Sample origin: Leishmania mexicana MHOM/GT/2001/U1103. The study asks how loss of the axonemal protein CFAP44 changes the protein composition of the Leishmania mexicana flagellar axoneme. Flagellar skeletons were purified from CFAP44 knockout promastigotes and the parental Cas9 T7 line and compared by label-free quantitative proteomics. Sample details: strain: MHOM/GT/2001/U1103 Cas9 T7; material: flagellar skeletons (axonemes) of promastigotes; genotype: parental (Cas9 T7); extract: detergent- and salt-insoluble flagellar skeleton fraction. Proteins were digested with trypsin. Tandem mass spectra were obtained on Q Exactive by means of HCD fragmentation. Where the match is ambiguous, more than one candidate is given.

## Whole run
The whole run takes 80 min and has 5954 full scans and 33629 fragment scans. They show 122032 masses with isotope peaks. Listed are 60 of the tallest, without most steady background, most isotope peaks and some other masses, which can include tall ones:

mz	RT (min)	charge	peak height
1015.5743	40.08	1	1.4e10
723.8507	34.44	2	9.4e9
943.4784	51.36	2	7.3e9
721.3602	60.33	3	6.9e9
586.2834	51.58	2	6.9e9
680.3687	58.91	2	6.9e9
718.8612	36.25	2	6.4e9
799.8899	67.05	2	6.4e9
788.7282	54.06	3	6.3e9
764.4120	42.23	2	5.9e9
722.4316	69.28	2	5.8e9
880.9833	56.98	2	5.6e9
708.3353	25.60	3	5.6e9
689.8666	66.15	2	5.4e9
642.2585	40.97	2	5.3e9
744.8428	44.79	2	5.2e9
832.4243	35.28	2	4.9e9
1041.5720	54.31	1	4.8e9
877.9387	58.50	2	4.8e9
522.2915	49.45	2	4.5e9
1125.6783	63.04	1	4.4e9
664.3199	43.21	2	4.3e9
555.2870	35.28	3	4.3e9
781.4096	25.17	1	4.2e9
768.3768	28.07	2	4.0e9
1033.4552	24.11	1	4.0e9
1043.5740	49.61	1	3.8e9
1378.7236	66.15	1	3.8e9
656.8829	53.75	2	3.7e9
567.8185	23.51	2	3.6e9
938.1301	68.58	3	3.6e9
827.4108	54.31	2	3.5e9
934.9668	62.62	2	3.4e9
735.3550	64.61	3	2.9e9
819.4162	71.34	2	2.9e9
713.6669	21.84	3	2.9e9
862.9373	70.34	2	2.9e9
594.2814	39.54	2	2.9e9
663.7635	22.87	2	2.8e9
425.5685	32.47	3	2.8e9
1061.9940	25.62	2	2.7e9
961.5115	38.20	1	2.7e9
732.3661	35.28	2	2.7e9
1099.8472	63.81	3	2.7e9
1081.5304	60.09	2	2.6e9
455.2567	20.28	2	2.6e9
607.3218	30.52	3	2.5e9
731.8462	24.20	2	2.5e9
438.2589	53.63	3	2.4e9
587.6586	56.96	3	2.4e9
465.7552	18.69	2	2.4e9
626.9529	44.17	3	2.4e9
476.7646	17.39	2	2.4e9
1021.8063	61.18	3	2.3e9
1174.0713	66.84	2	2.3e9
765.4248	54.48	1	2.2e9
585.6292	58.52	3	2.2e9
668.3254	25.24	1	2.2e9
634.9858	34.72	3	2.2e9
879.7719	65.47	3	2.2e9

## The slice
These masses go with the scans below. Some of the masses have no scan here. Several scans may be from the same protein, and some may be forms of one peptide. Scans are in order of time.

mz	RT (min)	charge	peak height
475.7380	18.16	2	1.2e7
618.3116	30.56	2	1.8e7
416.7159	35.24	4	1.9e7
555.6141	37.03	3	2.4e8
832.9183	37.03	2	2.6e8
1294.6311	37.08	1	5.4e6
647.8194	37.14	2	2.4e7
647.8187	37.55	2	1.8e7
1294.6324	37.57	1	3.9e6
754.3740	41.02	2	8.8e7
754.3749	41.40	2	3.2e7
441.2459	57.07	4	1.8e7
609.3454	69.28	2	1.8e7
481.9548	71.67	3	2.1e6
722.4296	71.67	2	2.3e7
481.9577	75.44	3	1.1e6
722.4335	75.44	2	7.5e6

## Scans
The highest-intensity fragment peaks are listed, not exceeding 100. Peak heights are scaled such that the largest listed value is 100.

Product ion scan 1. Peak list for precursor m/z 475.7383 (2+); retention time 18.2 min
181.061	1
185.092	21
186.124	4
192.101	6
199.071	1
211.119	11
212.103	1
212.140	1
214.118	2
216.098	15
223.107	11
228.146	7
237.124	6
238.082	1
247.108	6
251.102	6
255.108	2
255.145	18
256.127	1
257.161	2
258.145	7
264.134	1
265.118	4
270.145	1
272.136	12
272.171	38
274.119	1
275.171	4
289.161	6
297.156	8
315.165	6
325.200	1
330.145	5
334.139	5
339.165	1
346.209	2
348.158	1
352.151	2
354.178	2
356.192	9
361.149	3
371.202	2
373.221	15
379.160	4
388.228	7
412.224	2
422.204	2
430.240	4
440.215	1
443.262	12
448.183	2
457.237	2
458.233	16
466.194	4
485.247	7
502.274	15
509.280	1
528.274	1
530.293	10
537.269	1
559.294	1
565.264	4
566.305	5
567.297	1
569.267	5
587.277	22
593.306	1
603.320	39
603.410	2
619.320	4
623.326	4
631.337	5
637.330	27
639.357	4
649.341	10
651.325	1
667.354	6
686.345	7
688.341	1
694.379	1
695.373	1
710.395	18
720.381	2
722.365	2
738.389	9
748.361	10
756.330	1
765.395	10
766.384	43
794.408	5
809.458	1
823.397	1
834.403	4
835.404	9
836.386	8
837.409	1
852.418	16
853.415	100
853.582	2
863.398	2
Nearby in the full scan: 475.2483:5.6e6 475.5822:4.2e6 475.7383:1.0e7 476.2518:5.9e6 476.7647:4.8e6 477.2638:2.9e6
Assigned peaks:
185.09: b2
272.14: y2-17
289.16: y2
297.16: int. TNV-18
315.17: int. TNV
330.15: b3-18
334.14: int. SYT-18
348.16: b3
352.15: int. SYT
361.15: int. YTN-18
371.20: y3-17
379.16: int. YTN
388.23: y3
466.19: int. SYTN
485.25: y4-17
502.27: y4
603.32: y5
766.38: y6
835.40: y7-18
836.39: y7-17
853.42: y7
Best match: PSYTNVNR (high)
Protein: Tubulin alpha chain (LMXM_13_0280, E9AP62)

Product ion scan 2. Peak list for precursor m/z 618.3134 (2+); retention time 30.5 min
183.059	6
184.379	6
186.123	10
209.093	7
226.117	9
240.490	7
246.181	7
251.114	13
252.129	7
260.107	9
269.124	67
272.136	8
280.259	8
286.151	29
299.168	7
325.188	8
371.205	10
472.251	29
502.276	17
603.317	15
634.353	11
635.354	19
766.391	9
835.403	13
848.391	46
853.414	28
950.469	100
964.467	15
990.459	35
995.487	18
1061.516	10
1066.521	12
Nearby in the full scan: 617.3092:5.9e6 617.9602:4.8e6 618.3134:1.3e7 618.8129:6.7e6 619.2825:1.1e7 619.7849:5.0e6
Compared with scan 1, this peptide measures about 285.15 Da heavier. The peaks in common include scan 1's y4, y5, y6 and y7.
Assigned peaks:
269.12: b2-17
272.14: y2-17
286.15: b2
371.21: y3-17
502.28: y4
603.32: y5
766.39: y6
835.40: y7-18
848.39: b7
853.41: y7
950.47: y8
1061.52: b9
Best match: ERPSYTNVNR (high)
Protein: Tubulin alpha chain (LMXM_13_0280, E9AP62)

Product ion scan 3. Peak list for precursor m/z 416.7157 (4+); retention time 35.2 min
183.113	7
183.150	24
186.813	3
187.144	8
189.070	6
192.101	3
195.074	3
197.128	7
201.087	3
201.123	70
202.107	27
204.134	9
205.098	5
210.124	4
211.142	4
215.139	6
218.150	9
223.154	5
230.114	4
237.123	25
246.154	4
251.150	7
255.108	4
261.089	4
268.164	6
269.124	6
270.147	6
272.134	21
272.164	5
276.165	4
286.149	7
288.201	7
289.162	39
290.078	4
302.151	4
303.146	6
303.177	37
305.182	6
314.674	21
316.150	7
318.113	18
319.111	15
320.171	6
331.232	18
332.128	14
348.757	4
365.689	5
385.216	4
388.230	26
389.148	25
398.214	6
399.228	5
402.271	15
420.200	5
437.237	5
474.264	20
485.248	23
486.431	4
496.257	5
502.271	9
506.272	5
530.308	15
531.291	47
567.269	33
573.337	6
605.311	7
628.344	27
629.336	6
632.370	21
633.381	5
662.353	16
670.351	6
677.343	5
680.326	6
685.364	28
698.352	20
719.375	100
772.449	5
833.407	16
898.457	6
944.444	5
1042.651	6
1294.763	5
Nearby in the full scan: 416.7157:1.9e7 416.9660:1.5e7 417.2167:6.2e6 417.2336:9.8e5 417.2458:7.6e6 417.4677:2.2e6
Relative to scan 1, the neutral mass is about 713.37 Da heavier. Shared peaks include scan 1's y2, y3 and y4. Shifted by that mass: scan 1's b2 to 898.46 (b8 here).
Assigned peaks:
183.11: b2-18
201.12: b2
272.13: y2-17
289.16: y2
316.15: b3
388.23: y3
485.25: y4-17
502.27: y4
898.46: b8
Best match: SLDIERPSYTNVNR (fairly high)
Protein: Tubulin alpha chain (LMXM_13_0280, E9AP62)
Another precursor seems to contribute: IGMEALAK [z=2] - y2 218.15, b3 302.15, y3 331.23, y4 402.27, y6 662.35, y7 719.38

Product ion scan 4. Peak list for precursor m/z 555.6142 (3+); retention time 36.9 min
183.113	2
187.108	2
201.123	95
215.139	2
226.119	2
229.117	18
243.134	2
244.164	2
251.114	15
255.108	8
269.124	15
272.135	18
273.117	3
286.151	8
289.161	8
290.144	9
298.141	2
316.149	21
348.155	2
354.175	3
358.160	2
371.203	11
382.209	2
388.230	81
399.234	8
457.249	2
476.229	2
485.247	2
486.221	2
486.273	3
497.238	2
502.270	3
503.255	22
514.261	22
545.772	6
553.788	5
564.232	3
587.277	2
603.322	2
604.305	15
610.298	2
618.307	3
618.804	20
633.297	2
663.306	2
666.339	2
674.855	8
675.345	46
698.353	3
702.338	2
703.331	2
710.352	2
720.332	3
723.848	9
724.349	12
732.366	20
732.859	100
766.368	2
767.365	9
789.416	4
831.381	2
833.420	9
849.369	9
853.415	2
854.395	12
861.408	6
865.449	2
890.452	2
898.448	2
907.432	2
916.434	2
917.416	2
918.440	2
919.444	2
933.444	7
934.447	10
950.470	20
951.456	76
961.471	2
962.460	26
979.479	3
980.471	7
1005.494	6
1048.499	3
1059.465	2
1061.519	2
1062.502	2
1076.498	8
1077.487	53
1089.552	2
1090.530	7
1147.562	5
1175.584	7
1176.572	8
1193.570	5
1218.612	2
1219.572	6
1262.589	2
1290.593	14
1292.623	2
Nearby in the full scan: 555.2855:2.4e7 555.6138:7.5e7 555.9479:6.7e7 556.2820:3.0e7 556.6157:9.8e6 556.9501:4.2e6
Against scan 3, the neutral mass is about 0.99 Da heavier. Recurring here: that scan's b2, b3, b8, y2 and y3. Moved by the same mass: scan 3's y4 to 503.26.
Assigned peaks:
183.11: b2-18
201.12: b2
215.14: int. IE-28
229.12: int. LD
243.13: int. IE
272.14: y2-17
286.15: int. ER
289.16: y2
298.14: b3-18
316.15: b3
348.16: int. PSY
358.16: int. DIE
371.20: y3-17
388.23: y3
399.23: int. IER
476.23: y8(2+)
485.25: y4-18
503.26: y4
514.26: int. DIER
545.77: y9-17(2+)
564.23: int. PSYTN(+0.98)
587.28: y5-17
604.31: y5
618.80: y10(2+)
666.34: y11-18(2+)
675.35: y11(2+)
723.85: y12-18(2+)
724.35: y12-17(2+)
732.86: y12(2+)
767.37: y6
854.40: y7
898.45: b8
933.44: y8-18
951.46: y8
1061.52: b9
1089.55: y9-18
1090.53: y9-17
1219.57: y10-17
Best match: SLDIERPSYTN(+0.98)VNR (high)
Protein: Tubulin alpha chain (LMXM_13_0280, E9AP62)

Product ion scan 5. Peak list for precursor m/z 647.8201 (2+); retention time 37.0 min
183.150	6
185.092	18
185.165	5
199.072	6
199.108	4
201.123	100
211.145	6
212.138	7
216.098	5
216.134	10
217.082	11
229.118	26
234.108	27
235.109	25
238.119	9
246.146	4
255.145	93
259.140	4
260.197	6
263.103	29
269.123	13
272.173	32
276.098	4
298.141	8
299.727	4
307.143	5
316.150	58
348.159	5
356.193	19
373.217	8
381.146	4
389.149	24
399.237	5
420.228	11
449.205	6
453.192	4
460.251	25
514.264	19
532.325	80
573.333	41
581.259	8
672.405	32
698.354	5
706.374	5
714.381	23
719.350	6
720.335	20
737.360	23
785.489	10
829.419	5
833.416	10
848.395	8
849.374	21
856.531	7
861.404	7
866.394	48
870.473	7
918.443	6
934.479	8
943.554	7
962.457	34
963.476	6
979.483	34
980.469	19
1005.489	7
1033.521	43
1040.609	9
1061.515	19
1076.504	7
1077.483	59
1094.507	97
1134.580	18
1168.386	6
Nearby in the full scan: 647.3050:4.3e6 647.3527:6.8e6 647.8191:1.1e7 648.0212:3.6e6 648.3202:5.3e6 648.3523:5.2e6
Compared with scan 4, this peptide measures about 370.20 Da lighter. The peaks in common include scan 4's b2, b3 and b9. Moved by the same mass: that scan's y5 to 234.11 (y2 here), y8 to 581.26 (y5 here).
Assigned peaks:
185.09: int. PS
201.12: b2
216.10: y2-18
217.08: y2-17
229.12: int. LD
234.11: y2
298.14: b3-18
316.15: b3
399.24: int. IER
449.21: int. PSYT
514.26: int. DIER
581.26: y5
714.38: b6
719.35: y6-18
720.34: y6-17
737.36: y6
848.40: y7-18
849.37: y7-17
866.39: y7
962.46: y8-17
979.48: y8
1061.52: b9
1076.50: y9-18
1077.48: y9-17
1094.51: y9
Best match: SLDIERPSYTN (high)
Protein: Tubulin alpha chain (LMXM_13_0280, E9AP62)

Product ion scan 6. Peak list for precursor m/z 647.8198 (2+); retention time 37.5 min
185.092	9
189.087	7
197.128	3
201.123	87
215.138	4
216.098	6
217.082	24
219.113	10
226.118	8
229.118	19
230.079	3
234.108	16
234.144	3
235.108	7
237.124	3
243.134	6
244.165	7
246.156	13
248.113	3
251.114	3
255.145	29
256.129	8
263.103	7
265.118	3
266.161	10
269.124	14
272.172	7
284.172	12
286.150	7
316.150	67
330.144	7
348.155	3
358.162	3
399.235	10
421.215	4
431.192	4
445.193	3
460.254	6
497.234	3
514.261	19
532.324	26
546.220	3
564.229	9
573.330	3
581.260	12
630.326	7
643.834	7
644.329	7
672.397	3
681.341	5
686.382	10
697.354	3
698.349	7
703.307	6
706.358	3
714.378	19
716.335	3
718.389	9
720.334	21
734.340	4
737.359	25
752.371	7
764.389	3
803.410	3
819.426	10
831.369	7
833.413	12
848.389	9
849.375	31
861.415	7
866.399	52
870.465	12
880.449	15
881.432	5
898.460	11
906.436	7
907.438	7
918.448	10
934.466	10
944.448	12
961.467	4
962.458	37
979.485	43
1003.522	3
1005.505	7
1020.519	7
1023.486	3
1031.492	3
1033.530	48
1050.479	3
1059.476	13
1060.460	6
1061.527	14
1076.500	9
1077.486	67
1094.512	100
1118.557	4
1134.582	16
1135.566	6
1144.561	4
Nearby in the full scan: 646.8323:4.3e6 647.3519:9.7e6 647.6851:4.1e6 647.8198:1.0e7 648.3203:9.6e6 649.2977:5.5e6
Same precursor as scan 5 and at about the same time. Shared peaks include scan 5's b6, b9, y2, y5, y6, y7, y8 and y9.
Assigned peaks:
185.09: int. PS
201.12: b2
215.14: int. IE-28
216.10: y2-18
217.08: y2-17
229.12: int. LD
234.11: y2
237.12: int. YT-28
243.13: int. IE
265.12: int. YT
286.15: int. ER
316.15: b3
330.14: int. PSY-18
348.16: int. PSY
358.16: int. DIE
399.24: int. IER
514.26: int. DIER
564.23: y5-17
581.26: y5
686.38: a6
697.35: b6-17
714.38: b6
720.33: y6-17
737.36: y6
848.39: y7-18
849.38: y7-17
866.40: y7
870.47: a8
880.45: b8-18
881.43: b8-17
898.46: b8
961.47: y8-18
962.46: y8-17
979.49: y8
1033.53: a9
1061.53: b9
1076.50: y9-18
1077.49: y9-17
1094.51: y9
1144.56: b10-18
Best match: SLDIERPSYTN (high)
Protein: Tubulin alpha chain (LMXM_13_0280, E9AP62)

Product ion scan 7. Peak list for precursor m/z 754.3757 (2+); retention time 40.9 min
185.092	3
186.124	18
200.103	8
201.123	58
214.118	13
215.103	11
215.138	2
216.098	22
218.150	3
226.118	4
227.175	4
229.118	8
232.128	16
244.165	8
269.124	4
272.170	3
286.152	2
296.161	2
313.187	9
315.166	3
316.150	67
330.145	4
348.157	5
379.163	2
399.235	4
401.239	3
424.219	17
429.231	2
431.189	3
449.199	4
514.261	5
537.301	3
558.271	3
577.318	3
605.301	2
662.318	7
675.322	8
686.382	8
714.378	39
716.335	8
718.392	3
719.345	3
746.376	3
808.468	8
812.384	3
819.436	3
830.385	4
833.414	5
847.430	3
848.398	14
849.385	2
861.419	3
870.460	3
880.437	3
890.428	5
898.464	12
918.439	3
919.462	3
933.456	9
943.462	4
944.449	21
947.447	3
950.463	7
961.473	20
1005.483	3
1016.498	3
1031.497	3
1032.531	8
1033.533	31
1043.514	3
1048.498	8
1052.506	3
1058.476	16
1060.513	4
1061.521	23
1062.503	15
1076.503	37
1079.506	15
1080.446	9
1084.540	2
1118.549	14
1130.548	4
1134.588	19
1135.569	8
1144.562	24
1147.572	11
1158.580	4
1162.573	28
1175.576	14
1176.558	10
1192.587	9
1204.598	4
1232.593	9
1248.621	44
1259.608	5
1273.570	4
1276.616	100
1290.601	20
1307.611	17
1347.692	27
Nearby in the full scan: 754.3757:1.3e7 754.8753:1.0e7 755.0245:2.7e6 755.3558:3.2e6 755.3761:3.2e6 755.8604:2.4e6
Against scan 3, this peptide measures about 156.10 Da lighter. Shared peaks include scan 3's b2, b3 and b8. Shifted by that mass: scan 3's y3 to 232.13 (y2 here).
Assigned peaks:
185.09: int. PS
201.12: b2
214.12: y2-18
215.10: y2-17
216.10: int. TN
229.12: int. LD
232.13: y2
286.15: int. ER
315.17: int. TNV
316.15: b3
330.15: int. PSY-18
348.16: int. PSY
399.24: int. IER
401.24: a4
429.23: b4
449.20: int. PSYT
514.26: int. DIER
558.27: b5
686.38: a6
714.38: b6
870.46: a8
880.44: b8-18
898.46: b8
933.46: y8-17
950.46: y8
1033.53: a9
1043.51: b9-18
1061.52: b9
1062.50: y9-17
1079.51: y9
1144.56: b10-18
1162.57: b10
1175.58: y10-17
1192.59: y10
1248.62: a11
1259.61: b11-17
1276.62: b11
1290.60: y11-17
1307.61: y11
Best match: SLDIERPSYTNVN (high)
Protein: Tubulin alpha chain (LMXM_13_0280, E9AP62)

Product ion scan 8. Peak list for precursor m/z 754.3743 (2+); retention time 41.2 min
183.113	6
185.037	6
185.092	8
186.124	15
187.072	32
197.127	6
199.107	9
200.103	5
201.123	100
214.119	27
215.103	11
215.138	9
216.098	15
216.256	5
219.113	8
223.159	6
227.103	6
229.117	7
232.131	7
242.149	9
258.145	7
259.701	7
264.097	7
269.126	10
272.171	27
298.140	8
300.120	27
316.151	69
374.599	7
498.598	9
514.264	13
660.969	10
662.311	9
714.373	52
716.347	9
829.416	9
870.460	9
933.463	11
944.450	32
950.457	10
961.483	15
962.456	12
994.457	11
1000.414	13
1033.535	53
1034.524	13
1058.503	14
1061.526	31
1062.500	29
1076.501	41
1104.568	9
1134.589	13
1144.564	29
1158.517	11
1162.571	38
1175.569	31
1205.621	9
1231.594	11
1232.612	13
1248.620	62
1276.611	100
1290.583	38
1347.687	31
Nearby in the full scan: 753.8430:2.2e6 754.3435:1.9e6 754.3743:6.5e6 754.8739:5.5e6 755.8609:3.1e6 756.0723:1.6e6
Same precursor as scan 7 and at about the same time. Recurring here: scan 7's b2, b3, b6, b9, b10, b11, y2 and y8.
Assigned peaks:
183.11: b2-18
185.09: int. PS
201.12: b2
214.12: y2-18
215.10: y2-17
216.10: int. TN
229.12: int. LD
232.13: y2
298.14: b3-18
316.15: b3
514.26: int. DIER
662.31: int. PSYTNV
714.37: b6
950.46: y8
1033.54: a9
1061.53: b9
1062.50: y9-17
1144.56: b10-18
1162.57: b10
1175.57: y10-17
1248.62: a11
1276.61: b11
1290.58: y11-17
Best match: SLDIERPSYTNVN (high)
Protein: Tubulin alpha chain (LMXM_13_0280, E9AP62)

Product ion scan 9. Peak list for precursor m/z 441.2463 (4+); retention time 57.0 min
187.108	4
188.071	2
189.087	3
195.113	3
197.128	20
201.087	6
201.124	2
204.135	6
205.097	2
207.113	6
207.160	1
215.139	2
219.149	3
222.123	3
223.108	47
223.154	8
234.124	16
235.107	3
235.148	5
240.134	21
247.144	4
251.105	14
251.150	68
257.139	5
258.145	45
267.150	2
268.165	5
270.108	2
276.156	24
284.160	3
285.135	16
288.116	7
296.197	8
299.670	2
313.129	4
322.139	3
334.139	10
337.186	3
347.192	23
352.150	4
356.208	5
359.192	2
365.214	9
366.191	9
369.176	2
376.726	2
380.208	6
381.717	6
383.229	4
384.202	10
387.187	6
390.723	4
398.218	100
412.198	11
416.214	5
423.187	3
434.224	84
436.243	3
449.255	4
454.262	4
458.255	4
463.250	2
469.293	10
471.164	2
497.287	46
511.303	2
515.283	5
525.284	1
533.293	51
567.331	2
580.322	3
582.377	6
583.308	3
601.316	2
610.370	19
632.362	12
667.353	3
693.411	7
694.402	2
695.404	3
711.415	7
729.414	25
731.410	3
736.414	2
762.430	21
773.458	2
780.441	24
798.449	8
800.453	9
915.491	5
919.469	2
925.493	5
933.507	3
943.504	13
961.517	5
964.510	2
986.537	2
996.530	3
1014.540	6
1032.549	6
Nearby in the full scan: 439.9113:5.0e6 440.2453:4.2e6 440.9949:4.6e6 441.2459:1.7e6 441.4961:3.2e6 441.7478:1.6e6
Assigned peaks:
187.11: int. VS
189.09: int. TS
197.13: int. PV
201.09: int. AE
207.11: int. YA-28
215.14: int. LT
219.15: int. FV-28
223.11: int. SY-28
223.15: a2
235.11: int. YA
247.14: int. FV
251.11: int. SY
251.15: b2
257.14: int. HF-28
258.15: y2-18
267.15: y5(2+)
268.17: int. APV
270.11: int. SAE-18
276.16: y2
285.14: int. HF
288.12: int. SAE
296.20: int. PVV
322.14: int. SYA
334.14: int. TSY-18
347.19: y3
352.15: int. TSY
365.21: y7(2+)
380.21: b3-18
383.23: int. PVVS
384.20: int. HFV
387.19: int. VSAE
390.72: b7-18(2+)
398.22: b3
416.21: y4-18
423.19: int. TSYA
434.22: y4
454.26: int. PVVSA
469.29: a4
497.29: b4
515.28: y5-18
533.29: y5
582.38: a5
583.31: int. PVVSAE
610.37: b5
632.36: y6
693.41: b6-18
711.42: b6
729.41: y7
780.44: b7-18
798.45: b7
800.45: y8
943.50: b8-18
961.52: b8
1014.54: b9-18
1032.55: b9
Best match: IHFVLTSYAPVVSAEK with an M+1 precursor (high)
Protein: Tubulin alpha chain (LMXM_13_0280, E9AP62)

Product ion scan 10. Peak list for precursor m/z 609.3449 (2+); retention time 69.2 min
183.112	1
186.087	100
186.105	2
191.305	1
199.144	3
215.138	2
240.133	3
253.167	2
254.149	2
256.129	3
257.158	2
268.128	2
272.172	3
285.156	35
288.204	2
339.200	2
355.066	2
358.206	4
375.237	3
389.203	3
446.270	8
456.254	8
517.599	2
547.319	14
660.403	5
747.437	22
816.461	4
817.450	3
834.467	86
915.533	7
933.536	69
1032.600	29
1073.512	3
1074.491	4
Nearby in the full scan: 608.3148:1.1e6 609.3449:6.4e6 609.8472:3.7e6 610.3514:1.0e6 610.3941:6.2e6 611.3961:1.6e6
Assigned peaks:
186.09: b2
199.14: int. VV
215.14: int. LT
257.16: a3
268.13: b3-17
285.16: b3
288.20: y2
358.21: y3-17
375.24: y3
389.20: int. SSLT
446.27: y4
547.32: y5
660.40: y6
747.44: y7
816.46: y8-18
834.47: y8
915.53: y9-18
933.54: y9
1032.60: y10
Best match: GQVVSSLTASLR (high)
Protein: Tubulin alpha chain (LMXM_13_0280, E9AP62)

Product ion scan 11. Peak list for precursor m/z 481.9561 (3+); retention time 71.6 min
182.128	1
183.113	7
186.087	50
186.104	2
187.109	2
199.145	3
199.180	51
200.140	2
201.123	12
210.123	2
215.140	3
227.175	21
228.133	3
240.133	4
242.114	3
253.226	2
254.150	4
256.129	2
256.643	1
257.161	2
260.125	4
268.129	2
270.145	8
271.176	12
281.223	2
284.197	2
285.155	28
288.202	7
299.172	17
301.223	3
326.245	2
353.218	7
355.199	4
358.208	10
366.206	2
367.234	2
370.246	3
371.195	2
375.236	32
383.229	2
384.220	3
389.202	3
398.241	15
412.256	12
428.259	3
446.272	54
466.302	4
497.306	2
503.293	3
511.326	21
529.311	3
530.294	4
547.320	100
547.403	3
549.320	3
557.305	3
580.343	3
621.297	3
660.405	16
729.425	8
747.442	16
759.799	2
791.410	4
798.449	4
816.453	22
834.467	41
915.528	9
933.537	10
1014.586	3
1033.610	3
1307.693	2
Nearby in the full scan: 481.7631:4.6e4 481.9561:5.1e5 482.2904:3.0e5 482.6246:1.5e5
Against scan 10, the neutral mass is about 226.17 Da heavier. Recurring here: that scan's y2, y3, y4, y5, y6, y7, y8 and y9. Moved by the same mass: scan 10's b2 to 412.26 (b4 here), b3 to 511.33 (b5 here).
Assigned peaks:
183.11: int. SL-18
186.09: int. GQ
187.11: int. VS
199.15: int. VV
199.18: a2
200.14: int. QV-28
201.12: int. SL
215.14: int. LT
227.18: b2
228.13: int. QV
242.11: int. TAS-18
260.13: int. TAS
271.18: y2-17
284.20: b3
285.16: int. GQV
288.20: y2
299.17: int. IGQ
358.21: y3-17
375.24: y3
389.20: int. SSLT
398.24: int. IGQV
412.26: b4
428.26: y4-18
446.27: y4
511.33: b5
529.31: y5-18
530.29: y5-17
547.32: y5
660.41: y6
729.43: y7-18
747.44: y7
816.45: y8-18
834.47: y8
915.53: y9-18
933.54: y9
1014.59: y10-18
Best match: LIGQVVSSLTASLR (high)
Protein: Tubulin alpha chain (LMXM_13_0280, E9AP62)

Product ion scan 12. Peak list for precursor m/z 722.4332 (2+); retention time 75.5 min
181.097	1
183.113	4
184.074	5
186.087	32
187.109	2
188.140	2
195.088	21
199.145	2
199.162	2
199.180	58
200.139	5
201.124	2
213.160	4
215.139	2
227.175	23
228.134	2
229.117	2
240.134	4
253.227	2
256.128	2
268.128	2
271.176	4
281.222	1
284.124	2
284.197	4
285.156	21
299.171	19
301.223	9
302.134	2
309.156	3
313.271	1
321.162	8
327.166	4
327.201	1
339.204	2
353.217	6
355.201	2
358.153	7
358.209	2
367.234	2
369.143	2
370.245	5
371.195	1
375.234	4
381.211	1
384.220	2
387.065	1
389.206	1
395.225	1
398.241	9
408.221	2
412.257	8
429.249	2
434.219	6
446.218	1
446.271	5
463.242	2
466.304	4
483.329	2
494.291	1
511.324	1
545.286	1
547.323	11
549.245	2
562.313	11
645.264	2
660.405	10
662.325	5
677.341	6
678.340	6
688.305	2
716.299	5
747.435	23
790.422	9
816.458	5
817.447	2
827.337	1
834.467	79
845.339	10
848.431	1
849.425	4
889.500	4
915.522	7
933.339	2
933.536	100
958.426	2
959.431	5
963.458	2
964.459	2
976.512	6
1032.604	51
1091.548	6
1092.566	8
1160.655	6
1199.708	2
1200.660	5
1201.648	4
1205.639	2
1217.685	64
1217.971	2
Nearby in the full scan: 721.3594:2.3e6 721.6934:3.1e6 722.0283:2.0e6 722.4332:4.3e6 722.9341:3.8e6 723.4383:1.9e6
Same neutral mass as scan 11, at another charge, but 4 min later. The peaks in common include scan 11's b5, y3, y4, y5, y6, y7, y8 and y9.
Assigned peaks:
183.11: int. SL-18
186.09: int. GQ
187.11: int. VS
199.15: int. VV
199.18: a2
200.14: int. QV-28
201.12: int. SL
215.14: int. LT
227.18: b2
228.13: int. QV
271.18: y2-17
284.20: b3
285.16: int. GQV
299.17: int. IGQ
327.20: int. QVV
358.21: y3-17
375.23: y3
389.21: int. SSLT
395.23: b4-17
398.24: int. IGQV
412.26: b4
429.25: y4-17
446.27: y4
483.33: a5
511.32: b5
547.32: y5
660.41: y6
747.44: y7
816.46: y8-18
817.45: y8-17
834.47: y8
915.52: y9-18
933.54: y9
1032.60: y10
1160.66: y11
1200.66: y12-17
1217.69: y12
Best match: LIGQVVSSLTASLR (high)
Protein: Tubulin alpha chain (LMXM_13_0280, E9AP62)
Another precursor seems to contribute: GHYTEGAELIDSVLDVC(+57.02)RK [z=3] - b2 195.09, b3 358.15, y3 463.24, y4 562.31, b6 645.26, y5 677.34, b7 716.30, y6 790.42, b8 845.34, b9 958.43, y9 1091.55

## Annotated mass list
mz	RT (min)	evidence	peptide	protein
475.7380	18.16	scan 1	PSYTNVNR	Tubulin alpha chain (E9AP62)
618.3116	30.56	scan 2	ERPSYTNVNR	Tubulin alpha chain (E9AP62)
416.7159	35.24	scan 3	SLDIERPSYTNVNR	Tubulin alpha chain (E9AP62)
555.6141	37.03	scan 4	SLDIERPSYTN(+0.98)VNR	Tubulin alpha chain (E9AP62)
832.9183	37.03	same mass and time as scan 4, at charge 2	SLDIERPSYTN(+0.98)VNR	Tubulin alpha chain (E9AP62)
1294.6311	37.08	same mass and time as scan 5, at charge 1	SLDIERPSYTN	Tubulin alpha chain (E9AP62)
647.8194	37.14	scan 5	SLDIERPSYTN	Tubulin alpha chain (E9AP62)
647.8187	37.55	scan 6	SLDIERPSYTN	Tubulin alpha chain (E9AP62)
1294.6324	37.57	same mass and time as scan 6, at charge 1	SLDIERPSYTN	Tubulin alpha chain (E9AP62)
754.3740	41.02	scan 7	SLDIERPSYTNVN	Tubulin alpha chain (E9AP62)
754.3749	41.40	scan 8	SLDIERPSYTNVN	Tubulin alpha chain (E9AP62)
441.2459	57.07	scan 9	IHFVLTSYAPVVSAEK with an M+1 precursor	Tubulin alpha chain (E9AP62)
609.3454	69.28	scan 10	GQVVSSLTASLR	Tubulin alpha chain (E9AP62)
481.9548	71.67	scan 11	LIGQVVSSLTASLR	Tubulin alpha chain (E9AP62)
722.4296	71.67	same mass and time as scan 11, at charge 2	LIGQVVSSLTASLR	Tubulin alpha chain (E9AP62)
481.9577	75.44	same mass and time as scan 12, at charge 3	LIGQVVSSLTASLR	Tubulin alpha chain (E9AP62)
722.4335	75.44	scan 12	LIGQVVSSLTASLR	Tubulin alpha chain (E9AP62)

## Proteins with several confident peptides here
- Scans 1, 2, 3, 4, 5, 6, 7, 8, 9, 10, 11 and 12: 8 peptides of Tubulin alpha chain (LMXM_13_0280, E9AP62). These scans cover residues 313-340 and 362-377 of its 548 residues.